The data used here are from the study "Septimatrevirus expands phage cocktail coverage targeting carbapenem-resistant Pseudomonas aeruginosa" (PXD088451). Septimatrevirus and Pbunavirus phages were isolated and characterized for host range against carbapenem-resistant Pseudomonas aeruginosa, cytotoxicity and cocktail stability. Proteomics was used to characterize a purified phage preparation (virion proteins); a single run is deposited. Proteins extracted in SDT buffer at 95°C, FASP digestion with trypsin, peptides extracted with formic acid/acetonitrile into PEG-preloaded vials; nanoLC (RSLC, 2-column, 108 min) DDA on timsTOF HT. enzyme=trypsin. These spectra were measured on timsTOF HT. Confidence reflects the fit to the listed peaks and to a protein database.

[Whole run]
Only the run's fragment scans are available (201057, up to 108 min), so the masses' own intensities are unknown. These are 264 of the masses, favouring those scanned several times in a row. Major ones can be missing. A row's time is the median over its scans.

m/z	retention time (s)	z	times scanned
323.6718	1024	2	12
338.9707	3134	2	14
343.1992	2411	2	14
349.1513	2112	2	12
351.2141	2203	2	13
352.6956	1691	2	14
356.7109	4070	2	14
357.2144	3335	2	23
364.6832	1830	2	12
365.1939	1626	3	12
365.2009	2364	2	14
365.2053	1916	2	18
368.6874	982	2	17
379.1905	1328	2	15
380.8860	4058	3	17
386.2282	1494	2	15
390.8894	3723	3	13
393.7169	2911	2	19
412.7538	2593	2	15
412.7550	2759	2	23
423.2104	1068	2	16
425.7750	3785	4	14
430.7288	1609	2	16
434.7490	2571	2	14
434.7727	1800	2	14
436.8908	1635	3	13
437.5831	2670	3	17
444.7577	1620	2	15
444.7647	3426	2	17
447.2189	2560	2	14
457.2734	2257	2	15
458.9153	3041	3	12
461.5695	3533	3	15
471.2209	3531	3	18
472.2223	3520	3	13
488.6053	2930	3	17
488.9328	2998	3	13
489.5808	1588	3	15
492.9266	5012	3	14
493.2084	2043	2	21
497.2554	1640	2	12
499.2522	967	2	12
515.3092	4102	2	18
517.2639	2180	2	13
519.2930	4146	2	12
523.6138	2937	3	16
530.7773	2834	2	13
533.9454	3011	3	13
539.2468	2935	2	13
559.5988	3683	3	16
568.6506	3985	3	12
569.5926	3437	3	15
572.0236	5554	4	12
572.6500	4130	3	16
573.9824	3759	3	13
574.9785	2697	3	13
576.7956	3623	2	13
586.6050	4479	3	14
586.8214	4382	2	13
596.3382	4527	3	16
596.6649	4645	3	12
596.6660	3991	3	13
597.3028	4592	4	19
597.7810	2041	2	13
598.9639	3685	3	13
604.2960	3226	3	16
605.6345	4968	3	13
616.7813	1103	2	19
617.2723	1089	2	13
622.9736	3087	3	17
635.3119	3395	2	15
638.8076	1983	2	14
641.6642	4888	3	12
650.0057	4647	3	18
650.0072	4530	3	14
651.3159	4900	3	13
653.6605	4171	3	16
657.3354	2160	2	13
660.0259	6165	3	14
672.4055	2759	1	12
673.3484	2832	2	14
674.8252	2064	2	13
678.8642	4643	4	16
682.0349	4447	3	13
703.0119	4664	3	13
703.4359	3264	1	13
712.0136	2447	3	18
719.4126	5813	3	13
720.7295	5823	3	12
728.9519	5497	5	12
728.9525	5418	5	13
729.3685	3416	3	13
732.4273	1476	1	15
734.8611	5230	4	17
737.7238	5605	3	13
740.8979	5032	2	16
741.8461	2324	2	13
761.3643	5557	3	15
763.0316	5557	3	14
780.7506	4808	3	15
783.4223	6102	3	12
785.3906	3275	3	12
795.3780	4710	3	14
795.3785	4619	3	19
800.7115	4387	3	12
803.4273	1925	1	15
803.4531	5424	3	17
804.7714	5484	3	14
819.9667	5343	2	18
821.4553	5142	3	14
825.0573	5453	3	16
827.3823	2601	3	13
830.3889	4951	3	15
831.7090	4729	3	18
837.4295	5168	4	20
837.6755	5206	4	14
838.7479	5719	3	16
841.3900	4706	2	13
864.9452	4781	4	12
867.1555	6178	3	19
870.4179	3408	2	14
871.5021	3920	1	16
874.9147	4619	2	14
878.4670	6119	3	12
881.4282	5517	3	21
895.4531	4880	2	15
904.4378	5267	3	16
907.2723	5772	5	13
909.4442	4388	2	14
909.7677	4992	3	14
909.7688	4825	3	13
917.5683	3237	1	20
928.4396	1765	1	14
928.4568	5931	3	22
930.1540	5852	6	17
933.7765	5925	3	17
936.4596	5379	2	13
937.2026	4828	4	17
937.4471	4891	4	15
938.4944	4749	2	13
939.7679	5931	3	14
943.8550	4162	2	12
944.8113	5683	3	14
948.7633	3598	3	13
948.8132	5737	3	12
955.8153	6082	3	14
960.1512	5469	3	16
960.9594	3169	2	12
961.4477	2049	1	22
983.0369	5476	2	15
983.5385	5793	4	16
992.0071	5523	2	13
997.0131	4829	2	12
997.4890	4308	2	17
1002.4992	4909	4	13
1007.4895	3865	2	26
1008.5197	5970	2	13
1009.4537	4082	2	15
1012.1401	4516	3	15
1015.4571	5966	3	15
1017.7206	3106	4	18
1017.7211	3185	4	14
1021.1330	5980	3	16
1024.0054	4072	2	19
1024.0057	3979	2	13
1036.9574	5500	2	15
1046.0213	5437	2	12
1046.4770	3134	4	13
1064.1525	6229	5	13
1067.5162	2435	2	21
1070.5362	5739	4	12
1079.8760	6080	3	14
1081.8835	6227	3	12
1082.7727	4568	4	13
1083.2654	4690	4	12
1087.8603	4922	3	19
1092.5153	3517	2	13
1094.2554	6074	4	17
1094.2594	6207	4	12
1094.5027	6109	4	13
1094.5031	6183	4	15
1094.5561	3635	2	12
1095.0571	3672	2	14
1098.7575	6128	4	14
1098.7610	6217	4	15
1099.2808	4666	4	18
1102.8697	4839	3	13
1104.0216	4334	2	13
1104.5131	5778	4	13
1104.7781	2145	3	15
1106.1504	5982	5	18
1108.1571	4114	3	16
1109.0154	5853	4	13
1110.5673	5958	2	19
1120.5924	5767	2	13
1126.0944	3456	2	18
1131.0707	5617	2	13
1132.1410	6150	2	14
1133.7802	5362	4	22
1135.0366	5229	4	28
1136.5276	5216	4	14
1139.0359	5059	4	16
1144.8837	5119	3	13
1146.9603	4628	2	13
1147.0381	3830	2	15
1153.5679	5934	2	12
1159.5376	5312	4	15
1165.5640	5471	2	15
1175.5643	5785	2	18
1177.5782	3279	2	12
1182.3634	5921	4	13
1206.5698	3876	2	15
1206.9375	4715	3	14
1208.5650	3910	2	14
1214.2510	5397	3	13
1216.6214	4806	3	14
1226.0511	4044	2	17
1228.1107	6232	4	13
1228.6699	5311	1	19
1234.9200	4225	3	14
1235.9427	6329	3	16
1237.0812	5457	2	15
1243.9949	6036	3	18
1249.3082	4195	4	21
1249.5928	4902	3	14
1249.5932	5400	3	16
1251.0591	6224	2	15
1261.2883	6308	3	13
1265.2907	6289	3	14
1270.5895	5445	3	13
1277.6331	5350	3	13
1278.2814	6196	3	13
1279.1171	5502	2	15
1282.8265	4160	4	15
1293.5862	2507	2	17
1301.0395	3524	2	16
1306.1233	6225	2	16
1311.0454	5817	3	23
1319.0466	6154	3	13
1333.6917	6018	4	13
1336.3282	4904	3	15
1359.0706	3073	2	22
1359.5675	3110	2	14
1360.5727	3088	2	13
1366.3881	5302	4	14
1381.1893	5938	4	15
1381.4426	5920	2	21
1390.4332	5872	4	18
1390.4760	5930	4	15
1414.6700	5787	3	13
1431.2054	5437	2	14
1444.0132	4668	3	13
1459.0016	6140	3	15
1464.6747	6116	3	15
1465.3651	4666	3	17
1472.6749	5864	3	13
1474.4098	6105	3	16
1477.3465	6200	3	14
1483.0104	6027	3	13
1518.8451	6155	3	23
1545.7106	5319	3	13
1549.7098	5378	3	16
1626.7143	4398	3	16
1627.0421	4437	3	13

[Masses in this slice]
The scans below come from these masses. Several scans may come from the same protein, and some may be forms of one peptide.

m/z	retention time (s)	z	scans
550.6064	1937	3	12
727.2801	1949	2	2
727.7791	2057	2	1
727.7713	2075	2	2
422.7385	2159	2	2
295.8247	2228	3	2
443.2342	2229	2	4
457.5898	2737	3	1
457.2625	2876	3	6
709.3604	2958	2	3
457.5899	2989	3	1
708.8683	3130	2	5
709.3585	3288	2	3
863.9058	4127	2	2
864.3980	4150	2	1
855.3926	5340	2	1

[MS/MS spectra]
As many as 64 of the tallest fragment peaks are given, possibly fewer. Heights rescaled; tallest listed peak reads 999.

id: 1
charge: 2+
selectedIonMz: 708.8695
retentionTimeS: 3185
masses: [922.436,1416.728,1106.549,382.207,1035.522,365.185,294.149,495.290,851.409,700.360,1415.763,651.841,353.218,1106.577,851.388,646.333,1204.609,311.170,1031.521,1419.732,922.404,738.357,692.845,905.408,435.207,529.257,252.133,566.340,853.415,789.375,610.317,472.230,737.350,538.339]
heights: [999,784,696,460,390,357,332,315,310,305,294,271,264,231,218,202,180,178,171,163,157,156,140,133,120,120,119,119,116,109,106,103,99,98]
Matched peaks: 737.350 -> y6, 851.409 -> y7, 922.436 -> y8, 1035.522 -> y9, 1106.549 -> y10, 651.841 -> y12²⁺, 311.170 -> b3, 382.207 -> b4, 495.290 -> b5, 905.408 -> y8-NH3, 294.149 -> b3-NH3, 365.185 -> b4-NH3, 700.360 -> prec-NH3²⁺
Top hit: NPVAIANNVYADR 0.99
From: Endolysin (A0A6M4B769, Pseudomonas phage Epa15)

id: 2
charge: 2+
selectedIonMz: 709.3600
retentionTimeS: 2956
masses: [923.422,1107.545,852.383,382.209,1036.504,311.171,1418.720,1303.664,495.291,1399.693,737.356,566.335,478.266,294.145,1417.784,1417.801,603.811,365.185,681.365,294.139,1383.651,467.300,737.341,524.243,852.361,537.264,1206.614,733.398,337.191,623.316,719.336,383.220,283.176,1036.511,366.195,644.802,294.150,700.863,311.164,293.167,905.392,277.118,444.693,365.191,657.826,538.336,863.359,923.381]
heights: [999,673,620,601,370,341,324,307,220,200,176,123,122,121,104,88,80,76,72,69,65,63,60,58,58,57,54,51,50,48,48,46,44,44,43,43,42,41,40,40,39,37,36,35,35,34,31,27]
Relative to scan 1, the neutral mass is about 0.98 Da heavier. Recurring here: that scan's b3, b4, b5 and y6. Shifted by that mass: that scan's y7 to 852.383, y8 to 923.422, y9 to 1036.504, y10 to 1107.545.
Matched peaks: 524.243 -> y4, 623.316 -> y5, 737.356 -> y6, 852.383 -> y7, 923.422 -> y8, 1036.504 -> y9, 1107.545 -> y10, 1206.614 -> y11, 603.811 -> y11²⁺, 1303.664 -> y12, 311.171 -> b3, 382.209 -> b4, 495.291 -> b5, 566.335 -> b6, 681.365 -> b7, 294.145 -> b3-NH3, 365.185 -> b4-NH3, 478.266 -> b5-NH3, 283.176 -> a3, 467.300 -> a5, 538.336 -> a6
Top hit: NPVAIAN(deam)NVYADR 0.99
From: Endolysin (A0A6M4B769, Pseudomonas phage Epa15)

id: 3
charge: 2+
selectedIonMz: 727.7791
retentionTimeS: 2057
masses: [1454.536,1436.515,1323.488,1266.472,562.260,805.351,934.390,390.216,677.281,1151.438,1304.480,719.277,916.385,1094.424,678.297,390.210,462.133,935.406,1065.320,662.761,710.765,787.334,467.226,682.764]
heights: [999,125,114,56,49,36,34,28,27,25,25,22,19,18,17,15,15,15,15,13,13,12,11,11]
Matched peaks: 390.216 -> y3, 562.260 -> y5, 677.281 -> y6, 805.351 -> y7, 934.390 -> y8, 1094.424 -> y9, 1151.438 -> y10, 1266.472 -> y11, 1323.488 -> y12, 1065.320 -> b10, 787.334 -> y7-H2O, 916.385 -> y8-H2O, 1454.536 -> prec
Top hit: MGN(deam)GC(cam)EQDGDGWK 0.90
From: Endolysin (A0A6M4B769, Pseudomonas phage Epa15)

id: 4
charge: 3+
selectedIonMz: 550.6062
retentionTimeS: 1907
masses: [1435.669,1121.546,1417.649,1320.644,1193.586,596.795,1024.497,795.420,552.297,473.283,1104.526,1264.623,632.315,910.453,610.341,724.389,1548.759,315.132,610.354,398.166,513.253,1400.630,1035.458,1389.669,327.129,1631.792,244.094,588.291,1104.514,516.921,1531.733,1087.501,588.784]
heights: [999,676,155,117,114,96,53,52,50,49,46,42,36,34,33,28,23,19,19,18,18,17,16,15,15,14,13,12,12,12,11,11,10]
Matched peaks: 473.283 -> y4, 610.341 -> y5, 724.389 -> y6, 795.420 -> y7, 910.453 -> y8, 1193.586 -> y11, 1264.623 -> y12, 1435.669 -> y14, 1548.759 -> y15, 516.921 -> y15³⁺, 1104.514 -> y10-H2O, 588.291 -> y11-H2O²⁺, 588.784 -> y11-NH3²⁺, 1417.649 -> y14-H2O, 1531.733 -> y15-NH3
Top hit: TINGAAPS(fo)DANHGQLR 0.85; else something else 0.15
From: Endolysin (A0A6M4B769, Pseudomonas phage Epa15)

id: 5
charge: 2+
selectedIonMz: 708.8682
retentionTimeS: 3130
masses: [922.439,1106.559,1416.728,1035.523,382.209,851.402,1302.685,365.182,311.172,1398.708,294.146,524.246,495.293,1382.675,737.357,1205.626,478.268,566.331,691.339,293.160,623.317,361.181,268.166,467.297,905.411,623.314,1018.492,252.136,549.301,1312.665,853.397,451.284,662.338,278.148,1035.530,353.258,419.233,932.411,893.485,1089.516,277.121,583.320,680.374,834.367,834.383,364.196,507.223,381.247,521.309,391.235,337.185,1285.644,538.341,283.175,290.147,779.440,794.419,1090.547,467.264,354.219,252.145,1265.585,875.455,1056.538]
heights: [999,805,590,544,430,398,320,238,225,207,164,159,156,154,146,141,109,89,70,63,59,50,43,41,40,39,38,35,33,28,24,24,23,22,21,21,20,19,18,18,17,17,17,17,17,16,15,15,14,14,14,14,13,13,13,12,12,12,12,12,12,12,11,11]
Same precursor as scan 1. Recurring here: that scan's b3, b4, b5, y6, y7, y8, y9 and y10.
Matched peaks: 290.147 -> y2, 361.181 -> y3, 524.246 -> y4, 623.314 -> y5, 737.357 -> y6, 851.402 -> y7, 922.439 -> y8, 1035.523 -> y9, 1106.559 -> y10, 1205.626 -> y11, 1302.685 -> y12, 311.172 -> b3, 382.209 -> b4, 495.293 -> b5, 566.331 -> b6, 680.374 -> b7, 794.419 -> b8, 893.485 -> b9, 507.223 -> y4-NH3, 834.367 -> y7-NH3, 905.411 -> y8-NH3, 1018.492 -> y9-NH3, 1285.644 -> y12-NH3, 293.160 -> b3-H2O, 294.146 -> b3-NH3, 364.196 -> b4-H2O, 365.182 -> b4-NH3, 478.268 -> b5-NH3, 549.301 -> b6-NH3, 283.175 -> a3, 467.297 -> a5, 1416.728 -> prec, 268.166 -> int(PVA), 381.247 -> int(PVAI)
Top hit: NPVAIANNVYADR 0.99
From: Endolysin (A0A6M4B769, Pseudomonas phage Epa15)

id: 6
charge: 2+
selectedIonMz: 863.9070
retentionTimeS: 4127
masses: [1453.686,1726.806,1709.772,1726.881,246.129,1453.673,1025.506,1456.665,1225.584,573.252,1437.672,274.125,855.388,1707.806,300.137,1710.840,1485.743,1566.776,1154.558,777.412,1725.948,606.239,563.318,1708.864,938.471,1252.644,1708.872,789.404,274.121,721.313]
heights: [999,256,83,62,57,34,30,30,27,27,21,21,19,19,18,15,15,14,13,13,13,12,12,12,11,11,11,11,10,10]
Matched peaks: 563.318 -> y5, 938.471 -> y8, 1025.506 -> y9, 1154.558 -> y10, 1225.584 -> y11, 1453.686 -> y13, 1566.776 -> y14, 274.121 -> b2, 573.252 -> b5, 246.129 -> a2, 855.388 -> prec-NH3²⁺, 300.137 -> int(PMA)
Top hit: C(cam)IPMAESNNFSMVVK 0.99
From: Endolysin (A0A6M4B769, Pseudomonas phage Epa15)

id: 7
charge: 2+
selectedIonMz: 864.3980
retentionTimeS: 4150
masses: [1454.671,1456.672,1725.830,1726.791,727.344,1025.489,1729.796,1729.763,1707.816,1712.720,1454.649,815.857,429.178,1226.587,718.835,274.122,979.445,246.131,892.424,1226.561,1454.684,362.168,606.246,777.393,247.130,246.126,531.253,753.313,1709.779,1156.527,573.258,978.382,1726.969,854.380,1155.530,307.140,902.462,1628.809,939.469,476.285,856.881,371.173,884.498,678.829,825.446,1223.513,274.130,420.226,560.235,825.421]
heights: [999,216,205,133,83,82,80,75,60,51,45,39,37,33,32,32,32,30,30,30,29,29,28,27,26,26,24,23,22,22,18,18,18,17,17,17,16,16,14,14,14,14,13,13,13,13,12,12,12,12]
Compared with scan 6, the neutral mass is about 0.98 Da heavier. Recurring here: scan 6's b2 and b5. Shifted by that mass: scan 6's y8 to 939.469, y10 to 1155.530, y11 to 1226.561, y13 to 1454.671.
Matched peaks: 476.285 -> y4, 825.421 -> y7, 939.469 -> y8, 1155.530 -> y10, 1226.561 -> y11, 1454.671 -> y13, 274.122 -> b2, 371.173 -> b3, 573.258 -> b5, 718.835 -> y13-H2O²⁺, 246.126 -> a2, 429.178 -> int(PMAE), 1156.527 -> y10 13C
Top hit: C(cam)IPMAESNN(deam)FSMVVK 0.85; else C(cam)IPMAESN(deam)NFSMVVK 0.10
Too few site-determining ions to place the modification firmly.
From: Endolysin (A0A6M4B769, Pseudomonas phage Epa15)

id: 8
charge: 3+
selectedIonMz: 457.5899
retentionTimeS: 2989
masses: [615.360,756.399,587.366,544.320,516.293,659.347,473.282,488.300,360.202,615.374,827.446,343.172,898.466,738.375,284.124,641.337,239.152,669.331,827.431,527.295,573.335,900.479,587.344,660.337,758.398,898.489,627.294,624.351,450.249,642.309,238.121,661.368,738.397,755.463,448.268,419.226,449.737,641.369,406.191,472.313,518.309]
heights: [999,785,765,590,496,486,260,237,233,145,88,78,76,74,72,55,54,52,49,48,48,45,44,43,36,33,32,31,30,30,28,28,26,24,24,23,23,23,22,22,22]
Matched peaks: 360.202 -> y3, 473.282 -> y4, 544.320 -> y5, 659.347 -> y6, 756.399 -> y7, 516.293 -> b4, 615.360 -> b5, 827.446 -> b7, 449.737 -> b8²⁺, 343.172 -> y3-NH3, 527.295 -> y5-NH3, 239.152 -> b2-NH3, 488.300 -> a4, 587.366 -> a5, 284.124 -> int(PN(deam)A)
Top hit: VRPYVPN(deam)ALANR 0.99
From: Endolysin (A0A6M4B769, Pseudomonas phage Epa15)

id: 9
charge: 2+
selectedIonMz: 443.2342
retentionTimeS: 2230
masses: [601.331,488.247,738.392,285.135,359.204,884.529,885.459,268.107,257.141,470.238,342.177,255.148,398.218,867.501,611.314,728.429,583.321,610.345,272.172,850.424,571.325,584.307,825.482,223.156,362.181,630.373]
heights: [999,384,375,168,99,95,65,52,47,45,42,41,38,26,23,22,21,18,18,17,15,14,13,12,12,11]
Matched peaks: 272.172 -> y2, 359.204 -> y3, 488.247 -> y4, 601.331 -> y5, 738.392 -> y6, 285.135 -> b2, 398.218 -> b3, 255.148 -> y2-NH3, 342.177 -> y3-NH3, 470.238 -> y4-H2O, 583.321 -> y5-H2O, 584.307 -> y5-NH3, 257.141 -> a2, 885.459 -> prec
Top hit: FHIESPR 0.99
From: Endolysin (A0A6M4B769, Pseudomonas phage Epa15)

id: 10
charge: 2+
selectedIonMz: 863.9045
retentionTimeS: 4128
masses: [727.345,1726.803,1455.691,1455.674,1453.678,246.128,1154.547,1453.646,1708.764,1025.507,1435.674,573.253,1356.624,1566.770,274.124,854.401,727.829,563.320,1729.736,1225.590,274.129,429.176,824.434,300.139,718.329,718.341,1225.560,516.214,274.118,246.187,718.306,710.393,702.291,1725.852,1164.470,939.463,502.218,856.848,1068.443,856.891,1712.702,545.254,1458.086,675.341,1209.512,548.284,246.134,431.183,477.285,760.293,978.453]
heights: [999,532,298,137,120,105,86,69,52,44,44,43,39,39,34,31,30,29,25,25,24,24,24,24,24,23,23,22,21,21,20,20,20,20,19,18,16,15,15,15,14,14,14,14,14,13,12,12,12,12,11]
The same precursor as scan 6 and at about the same time. The peaks in common include that scan's b2, b5, y5, y9, y10, y11, y13 and y14.
Matched peaks: 563.320 -> y5, 710.393 -> y6, 824.434 -> y7, 1025.507 -> y9, 1154.547 -> y10, 1225.590 -> y11, 1356.624 -> y12, 1453.678 -> y13, 727.345 -> y13²⁺, 1566.770 -> y14, 274.124 -> b2, 502.218 -> b4, 573.253 -> b5, 702.291 -> b6, 1164.470 -> b10, 1435.674 -> y13-H2O, 718.341 -> y13-H2O²⁺, 246.128 -> a2, 545.254 -> a5, 1726.803 -> prec, 300.139 -> int(PMA), 516.214 -> int(PMAES)
Top hit: C(cam)IPMAESNNFSMVVK 0.99
From: Endolysin (A0A6M4B769, Pseudomonas phage Epa15)

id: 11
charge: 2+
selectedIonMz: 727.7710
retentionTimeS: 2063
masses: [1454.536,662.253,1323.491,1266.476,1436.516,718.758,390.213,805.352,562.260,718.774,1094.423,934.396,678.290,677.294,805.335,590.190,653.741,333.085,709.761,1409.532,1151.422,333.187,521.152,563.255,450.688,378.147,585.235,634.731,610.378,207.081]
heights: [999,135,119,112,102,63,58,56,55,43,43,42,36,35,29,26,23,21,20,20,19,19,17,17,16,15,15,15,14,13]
Same precursor as scan 3 and at about the same time. Shared peaks include that scan's y5, y6, y7, y8, y9, y10, y11 and y12.
Matched peaks: 333.187 -> y2, 390.213 -> y3, 562.260 -> y5, 677.294 -> y6, 805.352 -> y7, 934.396 -> y8, 1094.423 -> y9, 1151.422 -> y10, 1266.476 -> y11, 1323.491 -> y12, 662.253 -> y12²⁺, 521.152 -> b5, 653.741 -> y12-NH3²⁺, 718.758 -> prec-H2O²⁺, 1454.536 -> prec, 333.085 -> int(N(deam)GC(cam))
Top hit: MGN(deam)GC(cam)EQDGDGWK 0.98
From: Endolysin (A0A6M4B769, Pseudomonas phage Epa15)

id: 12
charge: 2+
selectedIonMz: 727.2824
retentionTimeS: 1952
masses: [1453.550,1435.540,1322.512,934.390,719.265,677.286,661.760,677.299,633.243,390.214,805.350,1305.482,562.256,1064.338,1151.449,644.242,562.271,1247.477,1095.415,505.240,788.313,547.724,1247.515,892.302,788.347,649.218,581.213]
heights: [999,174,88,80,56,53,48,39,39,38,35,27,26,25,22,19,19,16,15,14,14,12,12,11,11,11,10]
Compared with scan 11, the neutral mass is about 0.98 Da lighter. Recurring here: that scan's y3, y5, y6, y7 and y8. Shifted by that mass, divided by the ion's charge: scan 11's y12 to 1322.512, y12²⁺ to 661.760.
Matched peaks: 390.214 -> y3, 505.240 -> y4, 562.256 -> y5, 677.286 -> y6, 805.350 -> y7, 934.390 -> y8, 547.724 -> y9²⁺, 1151.449 -> y10, 633.243 -> y11²⁺, 1322.512 -> y12, 661.760 -> y12²⁺, 649.218 -> b6, 892.302 -> b8, 1064.338 -> b10, 788.313 -> y7-NH3, 1247.477 -> y11-H2O, 1305.482 -> y12-NH3, 1453.550 -> prec
Top hit: MGNGC(cam)EQDGDGWK 0.99
From: Endolysin (A0A6M4B769, Pseudomonas phage Epa15)

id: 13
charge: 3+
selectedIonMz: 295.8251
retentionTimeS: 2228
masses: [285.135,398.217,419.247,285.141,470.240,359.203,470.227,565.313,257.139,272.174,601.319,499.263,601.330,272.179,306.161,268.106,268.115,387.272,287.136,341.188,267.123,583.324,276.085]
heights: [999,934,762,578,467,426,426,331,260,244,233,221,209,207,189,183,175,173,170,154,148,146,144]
Same neutral mass as scan 9, in a different charge state and at about the same time. Shared peaks include scan 9's b2, b3, y2, y3 and y5.
Matched peaks: 272.174 -> y2, 359.203 -> y3, 601.330 -> y5, 285.135 -> b2, 398.217 -> b3, 341.188 -> y3-H2O, 470.240 -> y4-H2O, 583.324 -> y5-H2O, 267.123 -> b2-H2O, 257.139 -> a2
Top hit: FHIESPR 0.90
From: Endolysin (A0A6M4B769, Pseudomonas phage Epa15)

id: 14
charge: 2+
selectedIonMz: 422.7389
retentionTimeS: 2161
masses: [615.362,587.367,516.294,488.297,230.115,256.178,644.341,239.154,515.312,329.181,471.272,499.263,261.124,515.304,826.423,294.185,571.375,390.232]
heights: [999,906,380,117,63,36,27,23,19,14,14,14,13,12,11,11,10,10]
Relative to scan 8, this peptide measures about 526.28 Da lighter. The peaks in common include that scan's b4 and b5. Shifted by that mass: that scan's y7 to 230.115 (y2 here).
Matched peaks: 230.115 -> y2, 329.181 -> y3, 256.178 -> b2, 516.294 -> b4, 615.362 -> b5, 239.154 -> b2-NH3, 499.263 -> b4-NH3, 488.297 -> a4, 587.367 -> a5, 261.124 -> int(PY)
Top hit: VRPYVPN 0.85; else something else 0.15
From: Endolysin (A0A6M4B769, Pseudomonas phage Epa15)

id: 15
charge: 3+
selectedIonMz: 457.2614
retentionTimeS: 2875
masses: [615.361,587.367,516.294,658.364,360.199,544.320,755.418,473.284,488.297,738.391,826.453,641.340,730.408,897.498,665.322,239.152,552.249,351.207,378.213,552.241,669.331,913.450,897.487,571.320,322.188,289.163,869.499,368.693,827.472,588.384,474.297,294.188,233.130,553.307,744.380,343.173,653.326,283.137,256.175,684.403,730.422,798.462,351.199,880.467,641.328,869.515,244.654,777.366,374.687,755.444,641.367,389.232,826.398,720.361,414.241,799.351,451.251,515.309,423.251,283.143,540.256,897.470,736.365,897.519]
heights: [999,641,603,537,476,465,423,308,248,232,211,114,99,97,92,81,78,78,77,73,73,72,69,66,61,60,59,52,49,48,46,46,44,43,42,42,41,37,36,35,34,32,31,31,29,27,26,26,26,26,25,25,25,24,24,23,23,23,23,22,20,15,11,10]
Compared with scan 8, this peptide measures about 0.99 Da lighter. Shared peaks include that scan's b4, b5, y3, y4 and y5. Shifted by that mass: scan 8's b7 to 826.453, y6 to 658.364, y7 to 755.418.
Matched peaks: 289.163 -> y2, 360.199 -> y3, 473.284 -> y4, 544.320 -> y5, 658.364 -> y6, 755.418 -> y7, 378.213 -> y7²⁺, 256.175 -> b2, 516.294 -> b4, 615.361 -> b5, 826.453 -> b7, 897.498 -> b8, 343.173 -> y3-NH3, 641.340 -> y6-NH3, 738.391 -> y7-NH3, 239.152 -> b2-NH3, 880.467 -> b8-NH3, 488.297 -> a4, 587.367 -> a5, 798.462 -> a7, 869.499 -> a8
Top hit: VRPYVPNALANR 0.99
From: Endolysin (A0A6M4B769, Pseudomonas phage Epa15)

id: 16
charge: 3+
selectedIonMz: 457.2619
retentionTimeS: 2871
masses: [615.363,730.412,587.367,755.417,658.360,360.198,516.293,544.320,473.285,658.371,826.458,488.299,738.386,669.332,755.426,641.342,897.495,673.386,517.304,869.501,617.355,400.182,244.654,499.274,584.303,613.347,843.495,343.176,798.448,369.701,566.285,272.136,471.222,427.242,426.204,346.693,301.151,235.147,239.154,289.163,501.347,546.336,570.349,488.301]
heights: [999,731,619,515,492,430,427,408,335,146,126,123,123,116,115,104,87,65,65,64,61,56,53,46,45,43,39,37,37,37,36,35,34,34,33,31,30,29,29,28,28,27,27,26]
The same precursor as scan 15 and at about the same time. The peaks in common include that scan's b7, b8, y2, y3, y4, y5, y6 and y7.
Matched peaks: 289.163 -> y2, 360.198 -> y3, 473.285 -> y4, 544.320 -> y5, 658.360 -> y6, 755.417 -> y7, 516.293 -> b4, 615.363 -> b5, 826.458 -> b7, 897.495 -> b8, 272.136 -> y2-NH3, 343.176 -> y3-NH3, 641.342 -> y6-NH3, 738.386 -> y7-NH3, 369.701 -> y7-NH3²⁺, 239.154 -> b2-NH3, 499.274 -> b4-NH3, 488.299 -> a4, 587.367 -> a5, 869.501 -> a8
Top hit: VRPYVPNALANR 0.99
From: Endolysin (A0A6M4B769, Pseudomonas phage Epa15)
Another precursor seems to contribute: ALGGDVAALK (2+), giving 584.303 -> b7, 673.386 -> y7, 730.412 -> y8, 843.495 -> y9

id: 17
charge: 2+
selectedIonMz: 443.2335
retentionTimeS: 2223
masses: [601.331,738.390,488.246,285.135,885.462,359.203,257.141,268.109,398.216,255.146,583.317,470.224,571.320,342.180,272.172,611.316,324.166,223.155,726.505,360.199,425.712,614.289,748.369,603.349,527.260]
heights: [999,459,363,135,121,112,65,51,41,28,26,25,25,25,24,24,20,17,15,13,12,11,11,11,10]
The same neutral mass as scan 13, in a different charge state and at about the same time. Shared peaks include that scan's b2, b3, y2, y3 and y5.
Matched peaks: 272.172 -> y2, 359.203 -> y3, 488.246 -> y4, 601.331 -> y5, 738.390 -> y6, 285.135 -> b2, 398.216 -> b3, 527.260 -> b4, 614.289 -> b5, 255.146 -> y2-NH3, 342.180 -> y3-NH3, 583.317 -> y5-H2O, 257.141 -> a2, 885.462 -> prec
Top hit: FHIESPR 0.99
From: Endolysin (A0A6M4B769, Pseudomonas phage Epa15)

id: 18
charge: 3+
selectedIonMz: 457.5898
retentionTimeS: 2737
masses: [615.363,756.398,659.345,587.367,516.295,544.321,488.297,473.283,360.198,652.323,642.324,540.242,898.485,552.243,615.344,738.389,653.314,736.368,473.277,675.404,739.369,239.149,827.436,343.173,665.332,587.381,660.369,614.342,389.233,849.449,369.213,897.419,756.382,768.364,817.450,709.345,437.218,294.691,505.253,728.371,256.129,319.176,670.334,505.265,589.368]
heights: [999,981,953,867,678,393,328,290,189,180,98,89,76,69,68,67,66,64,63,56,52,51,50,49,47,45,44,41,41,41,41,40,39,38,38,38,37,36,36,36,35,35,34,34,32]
Same precursor as scan 8, but 4 min earlier. Recurring here: scan 8's b4, b5, b7, y3, y4, y5, y6 and y7.
Matched peaks: 360.198 -> y3, 473.283 -> y4, 544.321 -> y5, 659.345 -> y6, 756.398 -> y7, 516.295 -> b4, 615.363 -> b5, 827.436 -> b7, 898.485 -> b8, 343.173 -> y3-NH3, 642.324 -> y6-NH3, 739.369 -> y7-NH3, 239.149 -> b2-NH3, 488.297 -> a4, 587.367 -> a5
Top hit: VRPYVPN(deam)ALANR 0.99
From: Endolysin (A0A6M4B769, Pseudomonas phage Epa15)

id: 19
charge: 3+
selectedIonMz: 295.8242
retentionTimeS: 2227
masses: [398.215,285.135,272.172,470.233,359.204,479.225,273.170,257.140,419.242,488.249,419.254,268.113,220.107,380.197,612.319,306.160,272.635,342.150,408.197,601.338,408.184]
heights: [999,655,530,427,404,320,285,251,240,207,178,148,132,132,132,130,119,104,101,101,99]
The same neutral mass as scan 17, in a different charge state and at about the same time. Recurring here: scan 17's b2, b3, y2, y3, y4 and y5.
Matched peaks: 272.172 -> y2, 359.204 -> y3, 488.249 -> y4, 601.338 -> y5, 285.135 -> b2, 398.215 -> b3, 470.233 -> y4-H2O, 257.140 -> a2
Top hit: FHIESPR 0.95
From: Endolysin (A0A6M4B769, Pseudomonas phage Epa15)

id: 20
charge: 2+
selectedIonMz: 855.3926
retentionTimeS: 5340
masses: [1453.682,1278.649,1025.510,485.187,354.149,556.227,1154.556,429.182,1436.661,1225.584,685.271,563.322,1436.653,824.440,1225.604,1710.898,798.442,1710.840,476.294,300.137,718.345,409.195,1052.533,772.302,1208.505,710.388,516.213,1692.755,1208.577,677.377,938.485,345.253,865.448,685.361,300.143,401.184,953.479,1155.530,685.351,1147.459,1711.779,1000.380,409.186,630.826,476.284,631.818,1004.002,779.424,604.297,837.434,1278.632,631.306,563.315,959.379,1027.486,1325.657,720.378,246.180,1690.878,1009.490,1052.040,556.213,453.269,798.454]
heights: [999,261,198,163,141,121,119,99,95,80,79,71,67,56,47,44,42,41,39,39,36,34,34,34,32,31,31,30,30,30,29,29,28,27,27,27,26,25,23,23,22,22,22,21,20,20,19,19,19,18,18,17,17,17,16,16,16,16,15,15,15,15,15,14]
Compared with scan 10, this peptide measures about 17.02 Da lighter. Shared peaks include that scan's y5, y6, y7, y9, y10, y11 and y13. Moved by the same mass: scan 10's b4 to 485.187, b5 to 556.227, b6 to 685.271, b10 to 1147.459.
Matched peaks: 246.180 -> y2, 345.253 -> y3, 476.294 -> y4, 563.322 -> y5, 710.388 -> y6, 824.440 -> y7, 938.485 -> y8, 1025.510 -> y9, 1154.556 -> y10, 1225.584 -> y11, 1453.682 -> y13, 354.149 -> b3, 485.187 -> b4, 556.227 -> b5, 685.271 -> b6, 772.302 -> b7, 1000.380 -> b9, 1147.459 -> b10, 1208.577 -> y11-NH3, 604.297 -> y11-H2O²⁺, 1436.653 -> y13-NH3, 718.345 -> y13-H2O²⁺, 300.137 -> int(PMA), 429.182 -> int(PMAE), 516.213 -> int(PMAES)
Top hit: C(pyrocam)IPMAESNNFSMVVK 0.75; else something else 0.25
From: Endolysin (A0A6M4B769, Pseudomonas phage Epa15), if the peptide is right

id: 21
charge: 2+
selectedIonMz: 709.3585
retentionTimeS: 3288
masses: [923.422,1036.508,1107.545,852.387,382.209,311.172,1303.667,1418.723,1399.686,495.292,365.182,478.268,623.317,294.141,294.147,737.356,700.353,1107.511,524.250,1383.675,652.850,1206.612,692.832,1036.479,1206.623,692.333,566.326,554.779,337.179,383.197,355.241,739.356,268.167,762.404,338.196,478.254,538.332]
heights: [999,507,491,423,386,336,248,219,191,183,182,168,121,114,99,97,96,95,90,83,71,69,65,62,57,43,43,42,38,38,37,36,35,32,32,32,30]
Same precursor as scan 2, but 6 min later. The peaks in common include that scan's y5, y6, y7, y8, y9, y10, y11 and y12.
Matched peaks: 524.250 -> y4, 623.317 -> y5, 737.356 -> y6, 852.387 -> y7, 923.422 -> y8, 1036.508 -> y9, 1107.545 -> y10, 1206.612 -> y11, 1303.667 -> y12, 311.172 -> b3, 382.209 -> b4, 495.292 -> b5, 566.326 -> b6, 294.147 -> b3-NH3, 365.182 -> b4-NH3, 478.268 -> b5-NH3, 538.332 -> a6, 700.353 -> prec-H2O²⁺, 268.167 -> int(PVA)
Top hit: NPVAIAN(deam)NVYADR 0.90; else NPVAIANN(deam)VYADR 0.05
Too few site-determining ions to place the modification firmly.
From: Endolysin (A0A6M4B769, Pseudomonas phage Epa15)

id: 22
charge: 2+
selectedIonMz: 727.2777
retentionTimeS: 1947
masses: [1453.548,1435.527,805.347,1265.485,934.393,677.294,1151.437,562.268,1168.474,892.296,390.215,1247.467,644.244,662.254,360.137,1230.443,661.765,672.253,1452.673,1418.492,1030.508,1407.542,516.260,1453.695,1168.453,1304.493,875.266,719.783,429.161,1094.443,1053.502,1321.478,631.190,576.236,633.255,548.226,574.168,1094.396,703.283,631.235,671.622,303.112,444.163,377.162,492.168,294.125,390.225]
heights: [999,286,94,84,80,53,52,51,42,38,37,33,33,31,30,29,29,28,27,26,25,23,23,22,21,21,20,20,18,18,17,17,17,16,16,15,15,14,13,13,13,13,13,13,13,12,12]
Same precursor as scan 12 and at about the same time. The peaks in common include that scan's y3, y5, y6, y7, y8, y10, y11²⁺ and y12²⁺.
Matched peaks: 390.215 -> y3, 562.268 -> y5, 677.294 -> y6, 805.347 -> y7, 934.393 -> y8, 1151.437 -> y10, 576.236 -> y10²⁺, 1265.485 -> y11, 633.255 -> y11²⁺, 661.765 -> y12²⁺, 303.112 -> b3, 360.137 -> b4, 892.296 -> b8, 1247.467 -> y11-H2O, 1304.493 -> y12-H2O, 631.190 -> b6-H2O, 875.266 -> b8-NH3, 1453.548 -> prec
Top hit: MGNGC(cam)EQDGDGWK 0.99
From: Endolysin (A0A6M4B769, Pseudomonas phage Epa15)

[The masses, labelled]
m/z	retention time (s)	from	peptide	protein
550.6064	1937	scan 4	TINGAAPS(fo)DANHGQLR	Endolysin (A0A6M4B769)
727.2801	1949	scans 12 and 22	MGNGC(cam)EQDGDGWK	Endolysin (A0A6M4B769)
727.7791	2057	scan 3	MGN(deam)GC(cam)EQDGDGWK	Endolysin (A0A6M4B769)
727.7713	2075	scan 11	MGN(deam)GC(cam)EQDGDGWK	Endolysin (A0A6M4B769)
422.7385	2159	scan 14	VRPYVPN	Endolysin (A0A6M4B769)
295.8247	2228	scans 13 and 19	FHIESPR	Endolysin (A0A6M4B769)
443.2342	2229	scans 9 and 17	FHIESPR	Endolysin (A0A6M4B769)
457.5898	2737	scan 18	VRPYVPN(deam)ALANR	Endolysin (A0A6M4B769)
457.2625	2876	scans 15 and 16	VRPYVPNALANR	Endolysin (A0A6M4B769)
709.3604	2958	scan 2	NPVAIAN(deam)NVYADR	Endolysin (A0A6M4B769)
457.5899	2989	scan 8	VRPYVPN(deam)ALANR	Endolysin (A0A6M4B769)
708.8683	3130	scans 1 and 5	NPVAIANNVYADR	Endolysin (A0A6M4B769)
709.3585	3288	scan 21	NPVAIAN(deam)NVYADR (site uncertain)	Endolysin (A0A6M4B769)
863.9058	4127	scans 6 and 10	C(cam)IPMAESNNFSMVVK	Endolysin (A0A6M4B769)
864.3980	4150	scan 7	C(cam)IPMAESNN(deam)FSMVVK (site uncertain)	Endolysin (A0A6M4B769)
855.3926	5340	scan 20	C(pyrocam)IPMAESNNFSMVVK (uncertain)	Endolysin (A0A6M4B769), if the peptide is right

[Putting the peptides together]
- Scans 1, 2, 3, 4, 5, 6, 7, 8, 9, 10, 11, 12, 13, 14, 15, 16, 17, 18, 19, 21 and 22: 7 peptides of Endolysin (A0A6M4B769, Pseudomonas phage Epa15). These scans cover residues 33-39, 83-94, 98-123 and 175-205 of its 220 residues. Scan 20 may belong here too.